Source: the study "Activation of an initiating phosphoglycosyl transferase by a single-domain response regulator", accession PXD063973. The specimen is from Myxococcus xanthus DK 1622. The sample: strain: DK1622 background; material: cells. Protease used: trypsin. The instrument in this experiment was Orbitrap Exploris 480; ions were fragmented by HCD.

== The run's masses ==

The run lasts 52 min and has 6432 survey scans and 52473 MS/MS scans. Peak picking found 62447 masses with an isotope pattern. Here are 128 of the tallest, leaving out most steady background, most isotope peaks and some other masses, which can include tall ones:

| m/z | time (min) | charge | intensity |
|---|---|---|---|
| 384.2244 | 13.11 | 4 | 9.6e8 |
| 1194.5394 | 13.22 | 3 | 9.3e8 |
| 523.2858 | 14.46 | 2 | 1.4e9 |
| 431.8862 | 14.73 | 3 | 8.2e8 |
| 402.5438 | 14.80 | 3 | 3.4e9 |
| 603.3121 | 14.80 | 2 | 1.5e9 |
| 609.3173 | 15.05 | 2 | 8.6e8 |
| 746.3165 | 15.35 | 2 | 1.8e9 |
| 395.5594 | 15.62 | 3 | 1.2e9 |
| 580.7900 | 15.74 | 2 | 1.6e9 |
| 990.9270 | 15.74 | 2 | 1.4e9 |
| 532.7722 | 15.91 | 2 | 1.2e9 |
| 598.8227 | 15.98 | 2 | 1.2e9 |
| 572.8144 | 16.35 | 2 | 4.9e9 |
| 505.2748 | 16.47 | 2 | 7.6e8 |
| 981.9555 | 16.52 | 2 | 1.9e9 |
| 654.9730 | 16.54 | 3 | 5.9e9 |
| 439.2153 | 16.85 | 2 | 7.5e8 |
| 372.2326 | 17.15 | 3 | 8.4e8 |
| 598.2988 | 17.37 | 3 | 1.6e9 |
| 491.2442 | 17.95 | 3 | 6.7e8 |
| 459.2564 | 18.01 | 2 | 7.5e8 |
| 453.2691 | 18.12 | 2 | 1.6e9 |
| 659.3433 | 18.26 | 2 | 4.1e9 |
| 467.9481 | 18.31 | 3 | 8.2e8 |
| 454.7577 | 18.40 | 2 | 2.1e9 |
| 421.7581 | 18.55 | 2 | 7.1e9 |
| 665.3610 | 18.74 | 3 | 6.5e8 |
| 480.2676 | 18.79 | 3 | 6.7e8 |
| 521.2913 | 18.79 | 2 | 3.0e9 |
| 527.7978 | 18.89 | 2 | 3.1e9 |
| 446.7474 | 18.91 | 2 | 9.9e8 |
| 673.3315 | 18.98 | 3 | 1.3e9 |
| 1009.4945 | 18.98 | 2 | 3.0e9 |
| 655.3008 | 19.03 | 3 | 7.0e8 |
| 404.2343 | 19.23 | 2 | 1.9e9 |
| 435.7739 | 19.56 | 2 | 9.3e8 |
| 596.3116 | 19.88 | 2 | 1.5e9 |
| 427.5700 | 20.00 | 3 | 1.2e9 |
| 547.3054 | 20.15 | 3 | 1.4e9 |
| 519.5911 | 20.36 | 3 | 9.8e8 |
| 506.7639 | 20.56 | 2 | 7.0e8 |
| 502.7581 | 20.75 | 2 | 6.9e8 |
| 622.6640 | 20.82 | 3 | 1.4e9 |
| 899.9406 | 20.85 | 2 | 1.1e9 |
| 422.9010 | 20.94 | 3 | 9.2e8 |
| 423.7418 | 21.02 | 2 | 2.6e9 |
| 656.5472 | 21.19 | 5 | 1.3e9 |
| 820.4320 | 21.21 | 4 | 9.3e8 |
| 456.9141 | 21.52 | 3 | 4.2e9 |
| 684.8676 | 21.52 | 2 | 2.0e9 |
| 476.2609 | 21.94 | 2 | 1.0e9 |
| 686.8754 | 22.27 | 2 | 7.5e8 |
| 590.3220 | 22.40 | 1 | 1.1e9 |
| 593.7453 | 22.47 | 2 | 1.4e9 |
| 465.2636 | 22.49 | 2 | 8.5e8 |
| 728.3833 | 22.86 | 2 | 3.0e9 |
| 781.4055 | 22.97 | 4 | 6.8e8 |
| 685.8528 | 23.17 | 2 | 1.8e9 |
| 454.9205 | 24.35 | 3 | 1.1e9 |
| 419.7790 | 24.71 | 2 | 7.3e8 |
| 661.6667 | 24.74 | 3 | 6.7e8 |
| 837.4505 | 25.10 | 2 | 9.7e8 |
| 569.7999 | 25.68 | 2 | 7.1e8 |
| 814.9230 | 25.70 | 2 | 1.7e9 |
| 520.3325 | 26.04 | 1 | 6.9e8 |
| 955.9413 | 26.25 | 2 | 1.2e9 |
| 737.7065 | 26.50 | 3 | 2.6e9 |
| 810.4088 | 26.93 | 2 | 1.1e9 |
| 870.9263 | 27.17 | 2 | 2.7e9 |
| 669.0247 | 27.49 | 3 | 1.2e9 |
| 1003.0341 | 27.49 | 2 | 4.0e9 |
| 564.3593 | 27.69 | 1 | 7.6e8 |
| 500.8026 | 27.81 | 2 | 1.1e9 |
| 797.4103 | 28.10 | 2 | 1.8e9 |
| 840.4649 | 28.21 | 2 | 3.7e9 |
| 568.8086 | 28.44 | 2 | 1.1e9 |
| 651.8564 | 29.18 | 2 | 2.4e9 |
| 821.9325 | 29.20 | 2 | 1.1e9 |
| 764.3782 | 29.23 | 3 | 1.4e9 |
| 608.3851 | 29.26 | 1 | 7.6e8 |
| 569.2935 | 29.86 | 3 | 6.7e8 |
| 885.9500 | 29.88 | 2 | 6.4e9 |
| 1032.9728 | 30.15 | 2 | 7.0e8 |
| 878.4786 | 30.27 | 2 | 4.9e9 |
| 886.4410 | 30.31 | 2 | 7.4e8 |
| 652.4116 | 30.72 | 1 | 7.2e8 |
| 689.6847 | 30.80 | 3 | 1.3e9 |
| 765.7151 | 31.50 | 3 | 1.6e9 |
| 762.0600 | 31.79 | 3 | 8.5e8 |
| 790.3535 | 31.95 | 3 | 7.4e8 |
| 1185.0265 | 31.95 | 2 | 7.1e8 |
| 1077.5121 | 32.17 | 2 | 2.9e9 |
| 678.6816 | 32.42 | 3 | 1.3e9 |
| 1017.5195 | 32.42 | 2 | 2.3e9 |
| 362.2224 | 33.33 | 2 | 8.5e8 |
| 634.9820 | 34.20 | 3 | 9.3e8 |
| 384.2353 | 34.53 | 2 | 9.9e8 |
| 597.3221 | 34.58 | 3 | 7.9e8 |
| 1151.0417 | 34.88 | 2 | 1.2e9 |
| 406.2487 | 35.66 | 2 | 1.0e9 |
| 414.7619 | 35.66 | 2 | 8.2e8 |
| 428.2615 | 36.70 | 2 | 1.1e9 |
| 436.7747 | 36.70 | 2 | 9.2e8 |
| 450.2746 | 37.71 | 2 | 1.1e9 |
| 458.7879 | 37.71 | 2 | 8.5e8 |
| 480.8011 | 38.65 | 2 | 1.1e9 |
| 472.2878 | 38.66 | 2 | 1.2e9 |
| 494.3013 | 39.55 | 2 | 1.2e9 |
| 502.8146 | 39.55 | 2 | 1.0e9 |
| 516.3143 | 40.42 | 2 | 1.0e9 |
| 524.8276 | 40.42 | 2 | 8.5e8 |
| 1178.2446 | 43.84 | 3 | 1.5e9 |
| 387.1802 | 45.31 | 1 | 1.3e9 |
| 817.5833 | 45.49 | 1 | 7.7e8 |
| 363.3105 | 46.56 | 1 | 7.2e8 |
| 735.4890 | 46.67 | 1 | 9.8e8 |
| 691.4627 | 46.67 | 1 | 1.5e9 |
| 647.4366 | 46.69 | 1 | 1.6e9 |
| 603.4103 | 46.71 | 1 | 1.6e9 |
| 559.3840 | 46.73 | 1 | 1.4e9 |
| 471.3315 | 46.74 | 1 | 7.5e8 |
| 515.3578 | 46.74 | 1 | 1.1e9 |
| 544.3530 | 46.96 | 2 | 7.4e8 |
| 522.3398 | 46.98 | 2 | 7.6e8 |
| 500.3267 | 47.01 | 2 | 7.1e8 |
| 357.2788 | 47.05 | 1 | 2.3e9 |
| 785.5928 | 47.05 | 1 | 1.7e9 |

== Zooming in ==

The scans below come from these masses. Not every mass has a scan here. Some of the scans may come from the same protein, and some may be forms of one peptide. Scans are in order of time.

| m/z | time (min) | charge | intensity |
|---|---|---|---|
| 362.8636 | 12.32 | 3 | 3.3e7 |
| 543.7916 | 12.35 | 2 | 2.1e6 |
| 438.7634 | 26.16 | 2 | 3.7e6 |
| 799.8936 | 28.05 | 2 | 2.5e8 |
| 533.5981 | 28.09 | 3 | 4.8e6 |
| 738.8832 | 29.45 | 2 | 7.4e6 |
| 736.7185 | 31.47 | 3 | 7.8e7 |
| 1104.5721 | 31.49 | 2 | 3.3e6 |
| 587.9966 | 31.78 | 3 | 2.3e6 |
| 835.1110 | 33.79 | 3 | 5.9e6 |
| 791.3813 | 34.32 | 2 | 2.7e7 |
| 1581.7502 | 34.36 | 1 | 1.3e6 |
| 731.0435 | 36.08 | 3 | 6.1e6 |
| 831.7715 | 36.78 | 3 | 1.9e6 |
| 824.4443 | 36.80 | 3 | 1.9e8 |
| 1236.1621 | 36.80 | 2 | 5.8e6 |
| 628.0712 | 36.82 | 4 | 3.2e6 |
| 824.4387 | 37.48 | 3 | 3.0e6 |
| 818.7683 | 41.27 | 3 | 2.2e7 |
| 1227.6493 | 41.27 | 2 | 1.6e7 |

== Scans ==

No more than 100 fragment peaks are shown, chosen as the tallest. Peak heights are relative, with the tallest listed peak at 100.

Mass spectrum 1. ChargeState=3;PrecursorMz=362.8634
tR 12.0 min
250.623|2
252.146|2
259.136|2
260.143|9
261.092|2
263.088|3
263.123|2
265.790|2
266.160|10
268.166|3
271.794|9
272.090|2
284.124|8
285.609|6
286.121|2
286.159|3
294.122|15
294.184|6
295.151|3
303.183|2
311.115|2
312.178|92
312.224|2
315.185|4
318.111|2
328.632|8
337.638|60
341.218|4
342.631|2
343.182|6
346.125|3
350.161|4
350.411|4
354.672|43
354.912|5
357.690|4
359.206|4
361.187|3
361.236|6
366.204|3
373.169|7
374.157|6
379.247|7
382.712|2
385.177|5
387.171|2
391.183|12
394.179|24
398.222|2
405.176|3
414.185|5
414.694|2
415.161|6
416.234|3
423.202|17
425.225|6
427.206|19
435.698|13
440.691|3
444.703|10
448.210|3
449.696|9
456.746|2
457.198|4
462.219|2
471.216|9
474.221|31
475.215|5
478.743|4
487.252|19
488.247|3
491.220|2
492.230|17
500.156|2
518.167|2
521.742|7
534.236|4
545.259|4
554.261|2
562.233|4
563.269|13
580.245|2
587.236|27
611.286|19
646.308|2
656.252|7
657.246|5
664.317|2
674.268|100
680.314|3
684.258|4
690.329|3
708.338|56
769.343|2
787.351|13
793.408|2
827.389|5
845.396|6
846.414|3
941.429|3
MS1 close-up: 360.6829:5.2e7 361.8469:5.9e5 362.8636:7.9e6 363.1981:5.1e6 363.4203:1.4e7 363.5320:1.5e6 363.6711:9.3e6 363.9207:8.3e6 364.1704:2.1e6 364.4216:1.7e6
Putative peptide: IKHPGEMFK (prob. 99%)
Protein: Small ribosomal subunit protein bS1 (rpsA, Q1D5U8)
Peaks accounted for: 284.12 is int. PGE; 294.18 is y2; 318.11 is int. GEM; 354.67 is y6²⁺; 361.24 is b3-H2O; 379.25 is b3; 414.69 is y7-NH3²⁺; 423.20 is y7²⁺; 425.23 is y3; 462.22 is b8-NH3²⁺; 478.74 is y8-NH3²⁺; 487.25 is y8²⁺; 554.26 is y4; 562.23 is int. PGEMF; 611.29 is y5; 690.33 is y6-H2O; 708.34 is y6; 793.41 is b7; 827.39 is y7-H2O; 845.40 is y7
Probable second peptide in the scan: KMMTATLSC[Carbamidomethyl]DHR (4+), giving 260.14 is b2; 312.18 is y2; 391.18 is b3; 427.21 is y3; 492.23 is b4; 563.27 is b5; 587.24 is y4; 664.32 is b6; 674.27 is y5; 787.35 is y6

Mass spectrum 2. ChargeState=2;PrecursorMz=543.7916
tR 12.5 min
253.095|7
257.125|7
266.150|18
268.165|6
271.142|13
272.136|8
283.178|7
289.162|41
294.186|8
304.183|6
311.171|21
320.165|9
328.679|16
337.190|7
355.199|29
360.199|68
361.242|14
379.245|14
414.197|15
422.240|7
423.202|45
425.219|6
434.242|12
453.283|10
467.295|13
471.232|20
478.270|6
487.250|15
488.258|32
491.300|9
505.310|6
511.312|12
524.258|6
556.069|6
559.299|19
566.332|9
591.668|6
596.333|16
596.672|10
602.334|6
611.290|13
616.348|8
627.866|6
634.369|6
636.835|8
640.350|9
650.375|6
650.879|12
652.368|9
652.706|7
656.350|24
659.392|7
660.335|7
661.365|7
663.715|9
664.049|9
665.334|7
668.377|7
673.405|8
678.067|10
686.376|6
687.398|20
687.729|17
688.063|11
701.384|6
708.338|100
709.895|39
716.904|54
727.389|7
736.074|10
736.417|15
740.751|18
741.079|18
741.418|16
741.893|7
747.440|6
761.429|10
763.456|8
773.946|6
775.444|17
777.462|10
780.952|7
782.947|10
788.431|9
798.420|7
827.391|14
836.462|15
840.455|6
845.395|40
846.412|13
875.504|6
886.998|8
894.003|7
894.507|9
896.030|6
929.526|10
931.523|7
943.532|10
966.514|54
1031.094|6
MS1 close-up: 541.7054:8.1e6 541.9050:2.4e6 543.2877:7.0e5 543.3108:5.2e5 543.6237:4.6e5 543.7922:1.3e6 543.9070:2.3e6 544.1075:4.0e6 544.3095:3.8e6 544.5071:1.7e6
The same neutral mass as scan 1, at another charge and at about the same time. Shared peaks include scan 1's b3, y2, y3, y5, y6, y7, y7²⁺ and y8²⁺.
Putative peptide: IKHPGEMFK (prob. 99%)
Protein: Small ribosomal subunit protein bS1 (rpsA, Q1D5U8)
Peaks accounted for: 294.19 is y2; 379.25 is b3; 414.20 is y7-H2O²⁺; 423.20 is y7²⁺; 425.22 is y3; 487.25 is y8²⁺; 611.29 is y5; 708.34 is y6; 827.39 is y7-H2O; 845.40 is y7

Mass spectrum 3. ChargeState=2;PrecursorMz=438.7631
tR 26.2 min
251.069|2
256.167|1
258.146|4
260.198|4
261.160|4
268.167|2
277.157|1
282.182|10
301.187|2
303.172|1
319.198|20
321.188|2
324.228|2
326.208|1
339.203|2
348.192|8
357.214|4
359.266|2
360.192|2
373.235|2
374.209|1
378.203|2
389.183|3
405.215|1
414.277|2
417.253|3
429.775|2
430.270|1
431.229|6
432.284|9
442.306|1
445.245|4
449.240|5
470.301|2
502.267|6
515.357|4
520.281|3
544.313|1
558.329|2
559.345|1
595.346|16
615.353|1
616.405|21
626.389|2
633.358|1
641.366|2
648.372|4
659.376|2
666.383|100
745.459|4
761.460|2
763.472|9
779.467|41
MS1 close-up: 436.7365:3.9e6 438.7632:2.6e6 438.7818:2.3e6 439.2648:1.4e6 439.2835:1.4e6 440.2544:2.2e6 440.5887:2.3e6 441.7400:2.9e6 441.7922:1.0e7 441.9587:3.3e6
Putative peptide: YPIGSVIK (prob. 85%)
Protein: Small ribosomal subunit protein bS1 (rpsA, Q1D5U8)
Peaks accounted for: 260.20 is y2; 359.27 is y3; 374.21 is b3; 431.23 is b4; 616.41 is y6

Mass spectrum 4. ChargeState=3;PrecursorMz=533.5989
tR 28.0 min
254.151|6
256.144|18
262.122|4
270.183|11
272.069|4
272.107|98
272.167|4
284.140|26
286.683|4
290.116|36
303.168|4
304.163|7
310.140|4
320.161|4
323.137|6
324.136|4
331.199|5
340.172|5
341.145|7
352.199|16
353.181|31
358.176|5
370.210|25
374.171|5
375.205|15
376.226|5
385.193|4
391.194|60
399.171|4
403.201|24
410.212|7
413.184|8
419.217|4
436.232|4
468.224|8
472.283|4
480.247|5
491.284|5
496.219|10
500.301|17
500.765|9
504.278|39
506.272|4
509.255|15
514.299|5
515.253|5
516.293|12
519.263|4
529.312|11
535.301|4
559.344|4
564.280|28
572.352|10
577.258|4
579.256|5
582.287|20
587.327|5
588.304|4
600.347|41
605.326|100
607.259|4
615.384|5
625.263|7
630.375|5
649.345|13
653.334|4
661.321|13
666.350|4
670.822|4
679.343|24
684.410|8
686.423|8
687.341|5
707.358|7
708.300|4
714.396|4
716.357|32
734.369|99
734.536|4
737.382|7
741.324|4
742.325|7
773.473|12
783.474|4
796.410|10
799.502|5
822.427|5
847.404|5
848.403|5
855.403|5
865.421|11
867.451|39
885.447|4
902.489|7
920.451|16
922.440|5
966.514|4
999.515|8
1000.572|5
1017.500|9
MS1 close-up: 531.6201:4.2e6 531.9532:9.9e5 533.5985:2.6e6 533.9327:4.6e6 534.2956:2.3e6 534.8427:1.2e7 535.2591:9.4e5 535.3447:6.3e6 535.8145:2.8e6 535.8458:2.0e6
Putative peptide: QLQPDPWETLSER (prob. 99%)
Protein: Small ribosomal subunit protein bS1 (rpsA, Q1D5U8)
Peaks accounted for: 256.14 is int. PW-CO; 284.14 is int. PW; 303.17 is y5²⁺; 304.16 is y2; 310.14 is int. PDP; 341.15 is int. QPD; 352.20 is b3-H2O; 353.18 is b3-NH3; 370.21 is b3; 374.17 is y3-NH3; 391.19 is y3; 413.18 is int. PWE; 496.22 is int. PDPW; 504.28 is y4; 509.26 is y8²⁺; 564.28 is b5-H2O; 582.29 is b5; 588.30 is y5-NH3; 605.33 is y5; 625.26 is int. PDPWE; 679.34 is b6; 716.36 is y6-H2O; 734.37 is y6; 847.40 is b7-H2O; 848.40 is b7-NH3; 865.42 is b7; 920.45 is y7; 1017.50 is y8

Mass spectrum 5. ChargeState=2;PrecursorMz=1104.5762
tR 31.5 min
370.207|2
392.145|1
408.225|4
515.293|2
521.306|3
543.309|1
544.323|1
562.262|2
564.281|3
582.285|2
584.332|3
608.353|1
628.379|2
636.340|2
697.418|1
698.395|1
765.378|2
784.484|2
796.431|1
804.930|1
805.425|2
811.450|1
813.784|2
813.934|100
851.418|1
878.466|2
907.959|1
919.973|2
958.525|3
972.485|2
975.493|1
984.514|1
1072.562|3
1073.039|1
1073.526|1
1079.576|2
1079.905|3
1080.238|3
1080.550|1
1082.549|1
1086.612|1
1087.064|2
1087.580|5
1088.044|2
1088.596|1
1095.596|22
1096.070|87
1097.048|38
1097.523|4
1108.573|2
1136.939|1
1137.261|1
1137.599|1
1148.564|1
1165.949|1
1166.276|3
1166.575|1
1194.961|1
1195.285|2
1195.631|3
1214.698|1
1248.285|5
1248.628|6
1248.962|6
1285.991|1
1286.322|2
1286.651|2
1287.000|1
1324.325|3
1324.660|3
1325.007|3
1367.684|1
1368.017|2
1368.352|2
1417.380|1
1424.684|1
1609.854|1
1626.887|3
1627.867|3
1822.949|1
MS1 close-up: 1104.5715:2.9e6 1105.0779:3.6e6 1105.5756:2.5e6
Relative to scan 4, the neutral mass is about 609.36 Da heavier. Recurring here: that scan's b3 and b5. Moved by the same mass, divided by the ion's charge: that scan's y5 to 1214.70 (y11 here), y8 to 1626.89 (y14 here), y8²⁺ to 813.93 (y14²⁺ here).
Putative peptide: QLQPDPWETLSERLPVGSR (prob. 90%)
Protein: Small ribosomal subunit protein bS1 (rpsA, Q1D5U8)
Peaks accounted for: 370.21 is b3; 515.29 is y5; 564.28 is b5-H2O; 582.29 is b5; 628.38 is y6; 784.48 is y7; 804.93 is y14-H2O²⁺; 805.43 is y14-NH3²⁺; 813.93 is y14²⁺; 919.97 is y16²⁺; 975.49 is y17-NH3²⁺; 1096.07 is parent-NH3²⁺; 1214.70 is y11; 1424.68 is b12; 1609.85 is y14-NH3; 1626.89 is y14

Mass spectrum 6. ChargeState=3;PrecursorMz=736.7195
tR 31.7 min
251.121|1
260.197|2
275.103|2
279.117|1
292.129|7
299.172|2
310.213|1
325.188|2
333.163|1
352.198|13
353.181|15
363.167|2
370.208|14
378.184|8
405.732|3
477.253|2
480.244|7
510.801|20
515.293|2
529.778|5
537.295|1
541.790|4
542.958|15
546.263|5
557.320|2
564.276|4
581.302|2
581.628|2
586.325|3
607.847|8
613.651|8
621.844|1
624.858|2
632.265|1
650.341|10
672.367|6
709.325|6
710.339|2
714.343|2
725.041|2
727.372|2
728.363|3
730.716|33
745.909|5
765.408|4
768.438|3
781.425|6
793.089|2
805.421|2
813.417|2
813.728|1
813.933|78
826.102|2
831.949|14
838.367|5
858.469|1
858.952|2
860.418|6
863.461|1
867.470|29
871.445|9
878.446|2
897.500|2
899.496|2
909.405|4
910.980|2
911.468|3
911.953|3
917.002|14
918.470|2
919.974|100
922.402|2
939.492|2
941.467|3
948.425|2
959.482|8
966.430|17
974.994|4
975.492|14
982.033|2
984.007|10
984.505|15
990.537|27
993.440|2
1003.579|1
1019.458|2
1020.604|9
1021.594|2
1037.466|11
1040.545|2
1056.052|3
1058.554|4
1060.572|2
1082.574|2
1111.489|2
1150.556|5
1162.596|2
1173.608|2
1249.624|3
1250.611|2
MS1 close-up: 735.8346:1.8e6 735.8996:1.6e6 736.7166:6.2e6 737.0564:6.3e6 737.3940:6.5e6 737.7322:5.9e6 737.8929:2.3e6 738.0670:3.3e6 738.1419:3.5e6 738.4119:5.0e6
The same neutral mass as scan 5, at another charge and at about the same time. The peaks in common include scan 5's b3, y5, y14²⁺ and y16²⁺.
Putative peptide: QLQPDPWETLSERLPVGSR (prob. 99%)
Protein: Small ribosomal subunit protein bS1 (rpsA, Q1D5U8)
Peaks accounted for: 310.21 is int. LPV; 352.20 is b3-H2O; 353.18 is b3-NH3; 370.21 is b3; 515.29 is y5; 557.32 is y10²⁺; 564.28 is b5-H2O; 607.85 is y11²⁺; 613.65 is y16³⁺; 672.37 is y12²⁺; 714.34 is int. PWETLS; 730.72 is parent-H2O³⁺; 765.41 is y13²⁺; 805.42 is y14-NH3²⁺; 813.93 is y14²⁺; 871.45 is y15²⁺; 911.47 is y16-NH3²⁺; 919.97 is y16²⁺; 974.99 is y17-H2O²⁺; 975.49 is y17-NH3²⁺; 984.01 is y17²⁺; 984.51 is y17²⁺ 13C; 1040.55 is y18²⁺

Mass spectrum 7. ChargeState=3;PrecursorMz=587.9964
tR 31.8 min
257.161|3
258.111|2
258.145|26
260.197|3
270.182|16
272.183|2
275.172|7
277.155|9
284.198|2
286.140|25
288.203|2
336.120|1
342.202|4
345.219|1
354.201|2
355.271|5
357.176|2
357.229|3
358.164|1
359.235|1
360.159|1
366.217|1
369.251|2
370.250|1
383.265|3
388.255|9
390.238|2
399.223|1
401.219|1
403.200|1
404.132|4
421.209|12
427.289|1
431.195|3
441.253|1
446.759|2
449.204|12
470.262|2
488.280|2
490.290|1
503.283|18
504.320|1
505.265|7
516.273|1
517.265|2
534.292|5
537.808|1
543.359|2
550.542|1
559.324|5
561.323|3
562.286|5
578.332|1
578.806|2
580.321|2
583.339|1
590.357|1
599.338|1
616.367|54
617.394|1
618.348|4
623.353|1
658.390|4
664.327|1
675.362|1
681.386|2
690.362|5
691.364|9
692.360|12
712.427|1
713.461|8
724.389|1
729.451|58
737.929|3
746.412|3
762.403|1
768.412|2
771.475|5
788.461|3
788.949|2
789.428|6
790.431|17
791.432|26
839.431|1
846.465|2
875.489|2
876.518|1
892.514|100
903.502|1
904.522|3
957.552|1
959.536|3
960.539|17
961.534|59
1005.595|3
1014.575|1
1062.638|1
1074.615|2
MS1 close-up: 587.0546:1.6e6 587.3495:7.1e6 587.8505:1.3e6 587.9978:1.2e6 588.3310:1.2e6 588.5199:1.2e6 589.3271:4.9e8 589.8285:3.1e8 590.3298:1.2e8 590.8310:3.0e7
Putative peptide: WTLLEDKYPIGSVIK (prob. 25%)
Protein: Small ribosomal subunit protein bS1 (rpsA, Q1D5U8), if the peptide is right
Peaks accounted for: 260.20 is y2; 357.23 is y7²⁺; 401.22 is b3; 681.39 is y12²⁺; 713.46 is y7; 737.93 is y13²⁺; 788.46 is y14²⁺; 876.52 is y8

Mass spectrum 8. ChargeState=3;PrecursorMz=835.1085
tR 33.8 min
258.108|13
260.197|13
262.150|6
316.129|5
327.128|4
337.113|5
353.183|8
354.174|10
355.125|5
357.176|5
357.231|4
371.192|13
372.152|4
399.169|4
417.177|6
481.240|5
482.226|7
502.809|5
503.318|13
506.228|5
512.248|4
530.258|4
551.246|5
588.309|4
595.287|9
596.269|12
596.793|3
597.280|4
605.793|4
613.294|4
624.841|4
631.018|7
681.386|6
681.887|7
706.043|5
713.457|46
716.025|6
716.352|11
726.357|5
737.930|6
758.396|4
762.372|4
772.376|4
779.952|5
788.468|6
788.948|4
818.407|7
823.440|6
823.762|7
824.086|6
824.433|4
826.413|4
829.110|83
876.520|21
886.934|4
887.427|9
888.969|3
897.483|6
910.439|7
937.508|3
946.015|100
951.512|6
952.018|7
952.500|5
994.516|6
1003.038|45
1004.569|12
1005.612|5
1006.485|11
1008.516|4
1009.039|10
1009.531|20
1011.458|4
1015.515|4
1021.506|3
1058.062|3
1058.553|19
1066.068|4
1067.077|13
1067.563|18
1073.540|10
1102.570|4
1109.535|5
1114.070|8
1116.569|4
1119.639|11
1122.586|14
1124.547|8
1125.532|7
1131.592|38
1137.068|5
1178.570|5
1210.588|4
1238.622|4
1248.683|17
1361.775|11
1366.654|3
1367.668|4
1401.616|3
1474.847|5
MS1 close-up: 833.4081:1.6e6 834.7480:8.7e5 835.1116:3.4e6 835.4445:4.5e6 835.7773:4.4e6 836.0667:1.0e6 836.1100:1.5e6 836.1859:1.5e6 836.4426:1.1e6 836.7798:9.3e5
Putative peptide: QIEQNPW[Dioxidation]TLLEDKYPIGSVIK (prob. 90%)
Protein: Small ribosomal subunit protein bS1 (rpsA, Q1D5U8)
Peaks accounted for: 258.11 is int. EQ; 260.20 is y2; 316.13 is int. PW[Dioxidation]; 353.18 is b3-H2O; 357.23 is y7²⁺; 371.19 is b3; 372.15 is int. EQN; 399.17 is int. PW[Dioxidation]T-H2O; 417.18 is int. PW[Dioxidation]T; 481.24 is b4-H2O; 482.23 is b4-NH3; 502.81 is y9²⁺; 503.32 is y5; 530.26 is int. PW[Dioxidation]TL; 595.29 is b5-H2O; 596.27 is b5-NH3; 613.29 is b5; 624.84 is y11²⁺; 681.39 is y12²⁺; 681.89 is y12²⁺ 13C; 713.46 is y7; 737.93 is y13²⁺; 829.11 is parent-H2O³⁺; 876.52 is y8; 886.93 is b14-H2O²⁺; 887.43 is b14-NH3²⁺; 888.97 is y15-NH3²⁺; 897.48 is y15²⁺; 937.51 is y16-NH3²⁺; 946.02 is y16²⁺; 994.52 is y17-NH3²⁺; 1003.04 is y17²⁺; 1011.46 is b8-H2O; 1058.06 is y18-H2O²⁺; 1058.55 is y18-NH3²⁺; 1067.08 is y18²⁺; 1119.64 is y10; 1122.59 is y19-H2O²⁺; 1124.55 is b9-H2O; 1125.53 is b9-NH3; 1131.59 is y19²⁺; 1238.62 is b10-NH3; 1248.68 is y11; 1361.78 is y12; 1366.65 is b11-H2O; 1367.67 is b11-H2O 13C; 1474.85 is y13

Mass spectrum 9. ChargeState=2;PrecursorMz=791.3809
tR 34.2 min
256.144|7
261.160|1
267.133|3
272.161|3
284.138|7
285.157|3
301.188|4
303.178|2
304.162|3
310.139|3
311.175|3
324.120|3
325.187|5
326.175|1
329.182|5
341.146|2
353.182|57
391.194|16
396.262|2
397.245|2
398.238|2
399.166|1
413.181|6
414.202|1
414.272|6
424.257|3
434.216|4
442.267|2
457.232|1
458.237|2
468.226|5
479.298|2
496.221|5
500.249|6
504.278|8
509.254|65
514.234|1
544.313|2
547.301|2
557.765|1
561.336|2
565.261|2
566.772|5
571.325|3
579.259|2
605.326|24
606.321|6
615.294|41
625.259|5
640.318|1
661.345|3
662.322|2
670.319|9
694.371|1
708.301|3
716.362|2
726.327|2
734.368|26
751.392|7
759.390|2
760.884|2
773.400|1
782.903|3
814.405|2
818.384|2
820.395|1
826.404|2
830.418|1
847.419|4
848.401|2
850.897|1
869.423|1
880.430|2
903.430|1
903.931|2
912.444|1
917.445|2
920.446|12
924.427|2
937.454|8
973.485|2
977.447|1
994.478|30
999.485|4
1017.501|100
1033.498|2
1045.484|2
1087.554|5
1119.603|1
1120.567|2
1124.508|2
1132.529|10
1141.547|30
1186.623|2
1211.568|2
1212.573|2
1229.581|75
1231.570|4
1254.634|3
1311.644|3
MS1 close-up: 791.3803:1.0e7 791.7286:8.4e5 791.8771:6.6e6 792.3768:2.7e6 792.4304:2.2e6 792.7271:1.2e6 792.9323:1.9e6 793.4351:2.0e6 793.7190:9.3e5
Against scan 4, the neutral mass is about 17.03 Da lighter. Recurring here: that scan's y2, y3, y4, y5, y6, y7, y8 and y8²⁺. Shifted by that mass: scan 4's b3 to 353.18, b5 to 565.26, b7 to 848.40.
Putative peptide: [Gln->pyro-Glu]-QLQPDPWETLSER (prob. 99%)
Protein: Small ribosomal subunit protein bS1 (rpsA, Q1D5U8)
Peaks accounted for: 256.14 is int. PW-CO; 284.14 is int. PW; 304.16 is y2; 310.14 is int. PDP; 325.19 is a3; 341.15 is int. QPD; 353.18 is b3; 391.19 is y3; 399.17 is int. DPW; 413.18 is int. PWE; 496.22 is int. PDPW; 500.25 is y8-H2O²⁺; 504.28 is y4; 509.25 is y8²⁺; 557.77 is y9-H2O²⁺; 565.26 is b5; 566.77 is y9²⁺; 605.33 is y5; 615.29 is y10²⁺; 625.26 is int. PDPWE; 670.32 is y11-H2O²⁺; 716.36 is y6-H2O; 734.37 is y6; 820.40 is a7; 848.40 is b7; 920.45 is y7; 999.49 is y8-H2O; 1017.50 is y8; 1132.53 is y9; 1211.57 is y10-H2O; 1212.57 is y10-H2O 13C; 1229.58 is y10
Probable second peptide in the scan: LGTGLFGGEGFIMQR (2+), giving 272.16 is b3; 303.18 is y2; 329.18 is b4; 434.22 is y3; 442.27 is b5; 547.30 is y4; 694.37 is y5; 751.39 is y6; 880.43 is y7; 937.45 is y8; 994.48 is y9; 1141.55 is y10; 1254.63 is y11; 1311.64 is y12

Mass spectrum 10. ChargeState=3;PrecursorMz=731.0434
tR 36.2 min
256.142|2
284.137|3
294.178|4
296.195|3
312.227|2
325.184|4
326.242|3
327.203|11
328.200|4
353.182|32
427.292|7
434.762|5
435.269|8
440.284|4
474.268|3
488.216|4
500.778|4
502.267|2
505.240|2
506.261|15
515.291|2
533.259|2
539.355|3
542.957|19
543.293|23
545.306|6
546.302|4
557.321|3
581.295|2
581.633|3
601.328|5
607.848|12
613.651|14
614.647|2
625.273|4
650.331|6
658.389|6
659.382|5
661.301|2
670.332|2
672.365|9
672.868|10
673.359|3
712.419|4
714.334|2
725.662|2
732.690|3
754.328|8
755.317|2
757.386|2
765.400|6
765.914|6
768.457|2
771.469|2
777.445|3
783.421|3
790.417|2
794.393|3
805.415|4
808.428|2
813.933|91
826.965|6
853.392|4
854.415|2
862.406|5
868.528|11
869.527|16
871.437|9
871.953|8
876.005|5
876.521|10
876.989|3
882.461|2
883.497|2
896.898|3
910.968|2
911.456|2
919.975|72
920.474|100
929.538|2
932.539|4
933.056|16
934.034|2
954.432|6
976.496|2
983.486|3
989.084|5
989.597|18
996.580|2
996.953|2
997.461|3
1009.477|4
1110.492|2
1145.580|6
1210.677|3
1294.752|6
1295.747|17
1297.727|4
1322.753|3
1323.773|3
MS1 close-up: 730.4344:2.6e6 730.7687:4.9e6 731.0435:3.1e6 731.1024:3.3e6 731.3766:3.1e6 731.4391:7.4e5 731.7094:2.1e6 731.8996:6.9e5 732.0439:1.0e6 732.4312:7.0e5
Against scan 6, the neutral mass is about 17.03 Da lighter. The peaks in common include scan 6's y10²⁺, y11²⁺, y12²⁺, y13²⁺, y14²⁺, y15²⁺, y16²⁺ and y16³⁺. Moved by the same mass: that scan's b3 to 353.18.
Putative peptide: [Gln->pyro-Glu]-QLQPDPWETLSERLPVGSR (prob. 99%)
Protein: Small ribosomal subunit protein bS1 (rpsA, Q1D5U8)
Peaks accounted for: 325.18 is a3; 353.18 is b3; 500.78 is y9²⁺; 515.29 is y5; 557.32 is y10²⁺; 607.85 is y11²⁺; 613.65 is y16³⁺; 672.37 is y12²⁺; 672.87 is y12²⁺ 13C; 765.40 is y13²⁺; 805.42 is y14-NH3²⁺; 813.93 is y14²⁺; 871.44 is y15²⁺; 910.97 is y16-H2O²⁺; 911.46 is y16-NH3²⁺; 919.98 is y16²⁺; 920.47 is y16²⁺ 13C
Probable second peptide in the scan: NVILVVEKPSELPLIAEVAR (3+), giving 327.20 is b3; 440.28 is b4; 474.27 is y4; 539.36 is b5; 545.31 is y5; 658.39 is y6; 771.47 is y7; 868.53 is y8

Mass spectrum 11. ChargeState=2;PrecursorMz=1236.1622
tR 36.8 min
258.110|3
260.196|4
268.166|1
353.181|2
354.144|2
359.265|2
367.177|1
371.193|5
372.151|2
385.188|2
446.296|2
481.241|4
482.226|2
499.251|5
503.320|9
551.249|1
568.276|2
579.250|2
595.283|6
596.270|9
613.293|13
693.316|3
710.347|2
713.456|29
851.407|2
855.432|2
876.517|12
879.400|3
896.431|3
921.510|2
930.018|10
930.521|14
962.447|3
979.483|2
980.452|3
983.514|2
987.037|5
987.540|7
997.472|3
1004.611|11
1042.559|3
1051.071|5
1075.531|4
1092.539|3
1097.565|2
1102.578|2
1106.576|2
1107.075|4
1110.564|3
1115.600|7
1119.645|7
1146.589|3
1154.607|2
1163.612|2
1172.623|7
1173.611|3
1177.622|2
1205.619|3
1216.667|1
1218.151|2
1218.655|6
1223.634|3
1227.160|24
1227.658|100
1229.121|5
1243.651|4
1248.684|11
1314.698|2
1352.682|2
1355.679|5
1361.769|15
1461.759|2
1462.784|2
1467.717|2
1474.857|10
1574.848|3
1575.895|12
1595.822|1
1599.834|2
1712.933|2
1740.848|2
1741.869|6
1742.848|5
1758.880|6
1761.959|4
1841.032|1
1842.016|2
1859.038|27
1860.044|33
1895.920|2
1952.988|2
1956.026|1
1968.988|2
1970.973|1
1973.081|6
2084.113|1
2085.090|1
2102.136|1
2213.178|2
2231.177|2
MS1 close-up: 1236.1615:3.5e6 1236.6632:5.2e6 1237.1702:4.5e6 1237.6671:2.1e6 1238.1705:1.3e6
Against scan 8, the neutral mass is about 31.99 Da lighter. The peaks in common include that scan's y2, y5, y7, y8, y10, y11, y12 and y13. Moved by the same mass, divided by the ion's charge: that scan's y16²⁺ to 930.02, y17²⁺ to 987.04, y18²⁺ to 1051.07, y19²⁺ to 1115.60.
Putative peptide: QIEQNPWTLLEDKYPIGSVIK (prob. 99%)
Protein: Small ribosomal subunit protein bS1 (rpsA, Q1D5U8)
Peaks accounted for: 258.11 is int. EQ; 260.20 is y2; 268.17 is int. PIG; 353.18 is b3-H2O; 354.14 is int. EQN-H2O; 359.27 is y3; 367.18 is int. PWT-H2O; 371.19 is b3; 372.15 is int. EQN; 385.19 is int. PWT; 446.30 is y4; 481.24 is b4-H2O; 482.23 is b4-NH3; 499.25 is b4; 503.32 is y5; 595.28 is b5-H2O; 596.27 is b5-NH3; 613.29 is b5; 693.32 is b6-NH3; 710.35 is b6; 713.46 is y7; 876.52 is y8; 879.40 is b7-NH3; 896.43 is b7; 921.51 is y16-NH3²⁺; 930.02 is y16²⁺; 930.52 is y16²⁺ 13C; 979.48 is b8-H2O; 980.45 is b8-NH3; 987.04 is y17²⁺; 987.54 is y17²⁺ 13C; 997.47 is b8; 1004.61 is y9; 1042.56 is y18-NH3²⁺; 1051.07 is y18²⁺; 1092.54 is b9-H2O; 1097.57 is b19-H2O²⁺; 1106.58 is b19²⁺; 1107.08 is y19-NH3²⁺; 1110.56 is b9; 1115.60 is y19²⁺; 1119.65 is y10; 1154.61 is b20-NH3²⁺; 1163.61 is y20-NH3²⁺; 1205.62 is b10-H2O; 1223.63 is b10; 1227.16 is parent-H2O²⁺; 1227.66 is parent-NH3²⁺; 1248.68 is y11; 1352.68 is b11; 1361.77 is y12; 1467.72 is b12; 1474.86 is y13; 1575.90 is y14; 1595.82 is b13; 1740.85 is b14-H2O; 1741.87 is b14-NH3; 1758.88 is b14; 1761.96 is y15; 1841.03 is y16-H2O; 1842.02 is y16-NH3; 1859.04 is y16; 1860.04 is y16 13C; 1956.03 is y17-NH3; 1968.99 is b16; 1973.08 is y17; 2084.11 is y18-NH3; 2213.18 is y19-NH3

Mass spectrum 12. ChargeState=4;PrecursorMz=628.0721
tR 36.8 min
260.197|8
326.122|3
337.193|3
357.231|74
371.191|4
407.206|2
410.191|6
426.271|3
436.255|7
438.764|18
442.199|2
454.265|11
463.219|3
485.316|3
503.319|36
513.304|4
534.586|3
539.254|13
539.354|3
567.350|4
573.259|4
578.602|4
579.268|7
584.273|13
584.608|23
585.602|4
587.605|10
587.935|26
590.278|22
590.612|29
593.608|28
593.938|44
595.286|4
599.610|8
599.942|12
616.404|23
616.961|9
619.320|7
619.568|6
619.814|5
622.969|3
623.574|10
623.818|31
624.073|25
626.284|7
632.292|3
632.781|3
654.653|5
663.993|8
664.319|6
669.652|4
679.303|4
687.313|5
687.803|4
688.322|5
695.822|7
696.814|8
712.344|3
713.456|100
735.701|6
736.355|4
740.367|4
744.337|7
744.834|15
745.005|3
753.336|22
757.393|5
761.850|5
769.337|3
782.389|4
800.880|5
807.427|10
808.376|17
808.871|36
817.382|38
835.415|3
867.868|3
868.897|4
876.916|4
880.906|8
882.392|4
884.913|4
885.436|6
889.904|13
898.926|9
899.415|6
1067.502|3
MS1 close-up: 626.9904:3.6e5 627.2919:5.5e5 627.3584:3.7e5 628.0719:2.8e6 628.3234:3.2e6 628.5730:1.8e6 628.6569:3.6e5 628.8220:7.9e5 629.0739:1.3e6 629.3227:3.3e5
Putative peptide: QIEQNPWTLLEDKYPIGSVIK plus a calcium ion in place of two protons (+37.947 Da), site not determined (prob. 40%)
Protein: Small ribosomal subunit protein bS1 (rpsA, Q1D5U8), if the peptide is right
Peaks accounted for: 260.20 is y2; 357.23 is y7²⁺; 371.19 is b3; 438.76 is y8²⁺; 454.27 is int. PIGSV; 503.32 is y5; 567.35 is int. PIGSVI; 595.29 is b5-H2O; 616.40 is y6; 623.57 is parent-H2O⁴⁺; 623.82 is parent-NH3⁴⁺; 624.07 is parent-NH3⁴⁺ 13C; 713.46 is y7; 807.43 is y14²⁺; 808.38 is b13-H2O²⁺; 808.87 is b13-NH3²⁺; 817.38 is b13²⁺; 889.90 is b14-H2O²⁺; 1067.50 is b18-NH3²⁺

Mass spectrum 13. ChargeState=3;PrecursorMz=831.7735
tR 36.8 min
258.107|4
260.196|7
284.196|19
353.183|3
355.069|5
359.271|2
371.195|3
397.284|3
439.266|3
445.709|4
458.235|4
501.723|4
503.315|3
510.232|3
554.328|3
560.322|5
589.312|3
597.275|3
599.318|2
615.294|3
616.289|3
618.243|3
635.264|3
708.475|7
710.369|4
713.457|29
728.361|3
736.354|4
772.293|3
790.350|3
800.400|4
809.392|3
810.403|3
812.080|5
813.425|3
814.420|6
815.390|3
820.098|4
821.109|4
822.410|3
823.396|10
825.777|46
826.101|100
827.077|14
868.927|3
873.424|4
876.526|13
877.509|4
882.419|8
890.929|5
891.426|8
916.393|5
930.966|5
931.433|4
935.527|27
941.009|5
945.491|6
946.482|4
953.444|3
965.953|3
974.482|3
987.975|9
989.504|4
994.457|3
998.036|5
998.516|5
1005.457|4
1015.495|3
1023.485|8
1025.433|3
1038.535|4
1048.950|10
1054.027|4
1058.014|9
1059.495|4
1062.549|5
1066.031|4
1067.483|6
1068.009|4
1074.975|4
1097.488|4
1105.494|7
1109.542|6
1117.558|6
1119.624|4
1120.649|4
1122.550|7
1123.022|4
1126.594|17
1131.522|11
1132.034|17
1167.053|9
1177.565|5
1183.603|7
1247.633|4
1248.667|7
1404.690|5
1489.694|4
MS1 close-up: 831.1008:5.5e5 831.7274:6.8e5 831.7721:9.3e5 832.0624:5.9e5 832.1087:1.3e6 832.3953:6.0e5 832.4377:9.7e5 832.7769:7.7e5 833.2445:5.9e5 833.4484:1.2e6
Compared with scan 11, this peptide measures about 21.99 Da heavier. The peaks in common include that scan's b3, y2, y3, y5, y7, y8 and y10. Shifted by that mass, divided by the ion's charge: scan 11's b12 to 1489.69, b19²⁺ to 1117.56, y16²⁺ to 941.01, y17²⁺ to 998.04, y19²⁺ to 1126.59.
Putative peptide: QIEQNPWTLLEDKYPIGSVIK with a sodium ion in place of a proton (+21.982 Da); the site is not settled (prob. 90%)
Protein: Small ribosomal subunit protein bS1 (rpsA, Q1D5U8)
Peaks accounted for: 258.11 is int. EQ; 260.20 is y2; 353.18 is b3-H2O; 359.27 is y3; 371.20 is b3; 503.32 is y5; 560.32 is y10²⁺; 713.46 is y7; 800.40 is b13-H2O²⁺; 809.39 is b13²⁺; 825.78 is parent-H2O³⁺; 826.10 is parent-NH3³⁺; 876.53 is y8; 882.42 is b14-NH3²⁺; 890.93 is b14²⁺; 891.43 is b14²⁺ 13C; 941.01 is y16²⁺; 989.50 is y17-NH3²⁺; 998.04 is y17²⁺; 1015.50 is b17-H2O²⁺; 1059.50 is b18-NH3²⁺; 1068.01 is b18²⁺; 1117.56 is b19²⁺; 1119.62 is y10; 1126.59 is y19²⁺; 1489.69 is b12

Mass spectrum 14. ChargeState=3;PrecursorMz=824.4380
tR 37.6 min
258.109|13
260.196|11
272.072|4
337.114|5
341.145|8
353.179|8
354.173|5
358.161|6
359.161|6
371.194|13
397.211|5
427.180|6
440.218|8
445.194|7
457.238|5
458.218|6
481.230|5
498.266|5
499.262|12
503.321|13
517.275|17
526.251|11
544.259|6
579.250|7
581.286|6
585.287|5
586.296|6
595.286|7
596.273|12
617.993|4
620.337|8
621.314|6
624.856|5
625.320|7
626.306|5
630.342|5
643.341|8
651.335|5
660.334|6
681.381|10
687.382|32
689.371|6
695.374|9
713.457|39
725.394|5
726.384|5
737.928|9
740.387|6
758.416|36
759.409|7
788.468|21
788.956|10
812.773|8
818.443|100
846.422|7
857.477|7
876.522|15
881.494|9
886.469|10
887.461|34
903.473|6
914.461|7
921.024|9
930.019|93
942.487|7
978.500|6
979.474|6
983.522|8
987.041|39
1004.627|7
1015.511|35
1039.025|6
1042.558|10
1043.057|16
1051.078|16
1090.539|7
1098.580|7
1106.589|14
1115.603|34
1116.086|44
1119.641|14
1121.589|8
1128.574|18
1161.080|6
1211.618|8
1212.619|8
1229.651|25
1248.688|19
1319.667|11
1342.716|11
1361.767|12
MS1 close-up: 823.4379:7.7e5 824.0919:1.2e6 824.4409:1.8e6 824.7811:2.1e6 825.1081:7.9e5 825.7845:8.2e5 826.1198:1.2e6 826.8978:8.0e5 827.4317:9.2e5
The same neutral mass as scan 11, in a different charge state. The peaks in common include scan 11's y9, y10, y11, y12, y16²⁺, y17²⁺, y18²⁺ and y19²⁺.
Putative peptide: QIEQNPWTLLEDKYPIGSVIK (prob. 90%)
Protein: Small ribosomal subunit protein bS1 (rpsA, Q1D5U8)
Peaks accounted for: 258.11 is int. EQ; 260.20 is y2; 353.18 is b3-H2O; 354.17 is b3-NH3; 371.19 is b3; 503.32 is y5; 595.29 is b5-H2O; 596.27 is b5-NH3; 624.86 is y11²⁺; 681.38 is y12²⁺; 713.46 is y7; 737.93 is y13²⁺; 788.47 is y14²⁺; 818.44 is parent-H2O³⁺; 876.52 is y8; 881.49 is y15²⁺; 921.02 is y16-H2O²⁺; 930.02 is y16²⁺; 979.47 is b8-H2O; 987.04 is y17²⁺; 1004.63 is y9; 1042.56 is y18-NH3²⁺; 1043.06 is y18-NH3²⁺ 13C; 1051.08 is y18²⁺; 1106.59 is b19²⁺; 1115.60 is y19²⁺; 1119.64 is y10; 1248.69 is y11; 1361.77 is y12
Probable second peptide in the scan: VEESVVNQGWITLQEAGINLDR (3+), giving 358.16 is b3; 445.19 is b4; 517.28 is y4; 544.26 is b5; 687.38 is y6; 758.42 is y7; 887.46 is y8; 1229.65 is y11

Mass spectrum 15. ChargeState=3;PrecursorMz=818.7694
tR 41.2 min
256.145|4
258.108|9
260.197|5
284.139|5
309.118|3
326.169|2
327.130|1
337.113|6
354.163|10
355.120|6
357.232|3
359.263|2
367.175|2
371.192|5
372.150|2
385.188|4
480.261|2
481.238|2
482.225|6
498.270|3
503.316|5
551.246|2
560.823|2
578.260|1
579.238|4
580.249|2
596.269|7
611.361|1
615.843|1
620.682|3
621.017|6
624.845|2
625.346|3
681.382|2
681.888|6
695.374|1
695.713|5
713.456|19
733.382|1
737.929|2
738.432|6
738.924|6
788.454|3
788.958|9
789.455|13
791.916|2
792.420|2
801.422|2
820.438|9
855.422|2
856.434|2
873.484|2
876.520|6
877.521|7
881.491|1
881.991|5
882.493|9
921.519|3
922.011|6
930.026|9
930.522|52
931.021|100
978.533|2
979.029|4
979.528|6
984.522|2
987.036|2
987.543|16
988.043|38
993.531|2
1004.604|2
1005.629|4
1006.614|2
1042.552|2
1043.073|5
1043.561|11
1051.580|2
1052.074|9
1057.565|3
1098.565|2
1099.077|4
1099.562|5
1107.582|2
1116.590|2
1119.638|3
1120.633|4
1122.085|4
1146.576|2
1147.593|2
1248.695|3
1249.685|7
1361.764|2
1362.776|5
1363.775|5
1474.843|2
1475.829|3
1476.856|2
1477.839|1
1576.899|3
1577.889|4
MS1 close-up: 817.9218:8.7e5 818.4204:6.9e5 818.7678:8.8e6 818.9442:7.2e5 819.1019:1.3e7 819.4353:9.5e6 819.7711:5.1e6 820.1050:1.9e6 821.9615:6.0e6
Compared with scan 14, this peptide measures about 17.01 Da lighter. Recurring here: scan 14's y11²⁺, y12, y12²⁺, y13²⁺, y14²⁺, y15²⁺, y16²⁺ and y17²⁺.
Putative peptide: [Gln->pyro-Glu]-QIEQNPWTLLEDKYPIGSVIK (prob. 99%)
Protein: Small ribosomal subunit protein bS1 (rpsA, Q1D5U8)
Peaks accounted for: 260.20 is y2; 326.17 is a3; 354.16 is b3; 357.23 is y7²⁺; 359.26 is y3; 482.23 is b4; 503.32 is y5; 578.26 is b5-H2O; 579.24 is b5-NH3; 596.27 is b5; 615.84 is y11-H2O²⁺; 624.85 is y11²⁺; 681.38 is y12²⁺; 713.46 is y7; 737.93 is y13²⁺; 788.45 is y14²⁺; 876.52 is y8; 881.49 is y15²⁺; 921.52 is y16-NH3²⁺; 930.03 is y16²⁺; 978.53 is y17-NH3²⁺; 987.04 is y17²⁺; 1004.60 is y9; 1042.55 is y18-NH3²⁺; 1119.64 is y10; 1120.63 is y10 13C; 1248.70 is y11; 1361.76 is y12; 1474.84 is y13

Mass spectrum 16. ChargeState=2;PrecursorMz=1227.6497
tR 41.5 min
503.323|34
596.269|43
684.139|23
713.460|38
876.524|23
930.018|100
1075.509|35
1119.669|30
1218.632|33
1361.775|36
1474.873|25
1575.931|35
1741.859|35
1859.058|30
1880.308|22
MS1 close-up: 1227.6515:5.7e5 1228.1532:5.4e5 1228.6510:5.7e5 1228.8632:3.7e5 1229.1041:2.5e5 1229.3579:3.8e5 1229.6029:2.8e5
Same neutral mass as scan 15, in a different charge state and at about the same time. The peaks in common include scan 15's b5, y5, y7, y8, y12, y13 and y16²⁺.
Putative peptide: [Gln->pyro-Glu]-QIEQNPWTLLEDKYPIGSVIK (prob. 90%)
Protein: Small ribosomal subunit protein bS1 (rpsA, Q1D5U8)
Peaks accounted for: 503.32 is y5; 596.27 is b5; 713.46 is y7; 876.52 is y8; 930.02 is y16²⁺; 1361.78 is y12; 1474.87 is y13; 1575.93 is y14; 1741.86 is b14; 1859.06 is y16

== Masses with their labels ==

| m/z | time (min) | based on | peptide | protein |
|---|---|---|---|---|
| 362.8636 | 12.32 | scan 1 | IKHPGEMFK | rpsA |
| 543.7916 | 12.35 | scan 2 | IKHPGEMFK | rpsA |
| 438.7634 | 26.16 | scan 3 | YPIGSVIK | rpsA |
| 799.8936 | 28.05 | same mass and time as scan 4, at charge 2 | QLQPDPWETLSER | rpsA |
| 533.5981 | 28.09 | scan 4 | QLQPDPWETLSER | rpsA |
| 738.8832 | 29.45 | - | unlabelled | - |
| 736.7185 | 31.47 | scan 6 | QLQPDPWETLSERLPVGSR | rpsA |
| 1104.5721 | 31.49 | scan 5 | QLQPDPWETLSERLPVGSR | rpsA |
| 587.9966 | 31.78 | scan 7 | WTLLEDKYPIGSVIK (only a guess) | rpsA, if the peptide is right |
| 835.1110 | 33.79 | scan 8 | QIEQNPW[Dioxidation]TLLEDKYPIGSVIK | rpsA |
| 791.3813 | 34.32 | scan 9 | [Gln->pyro-Glu]-QLQPDPWETLSER | rpsA |
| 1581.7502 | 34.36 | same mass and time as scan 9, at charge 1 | [Gln->pyro-Glu]-QLQPDPWETLSER | rpsA |
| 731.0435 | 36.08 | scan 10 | [Gln->pyro-Glu]-QLQPDPWETLSERLPVGSR | rpsA |
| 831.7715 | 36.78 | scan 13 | QIEQNPWTLLEDKYPIGSVIK + a sodium ion in place of a proton (+21.982 Da) (site open) | rpsA |
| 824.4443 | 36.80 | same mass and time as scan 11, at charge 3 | QIEQNPWTLLEDKYPIGSVIK | rpsA |
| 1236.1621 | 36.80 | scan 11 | QIEQNPWTLLEDKYPIGSVIK | rpsA |
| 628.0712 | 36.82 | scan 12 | QIEQNPWTLLEDKYPIGSVIK + a calcium ion in place of two protons (+37.947 Da) (site open) (only a guess) | rpsA, if the peptide is right |
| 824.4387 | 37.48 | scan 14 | QIEQNPWTLLEDKYPIGSVIK | rpsA |
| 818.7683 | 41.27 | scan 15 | [Gln->pyro-Glu]-QIEQNPWTLLEDKYPIGSVIK | rpsA |
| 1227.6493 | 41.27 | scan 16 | [Gln->pyro-Glu]-QIEQNPWTLLEDKYPIGSVIK | rpsA |

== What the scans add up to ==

- Scans 1, 2, 3, 4, 5, 6, 8, 9, 10, 11, 13, 14, 15 and 16: 5 peptides of Small ribosomal subunit protein bS1 (rpsA, Q1D5U8). These scans cover residues 364-384, 418-426 and 451-469 of its 570 residues. Scans 7 and 12 may belong here too.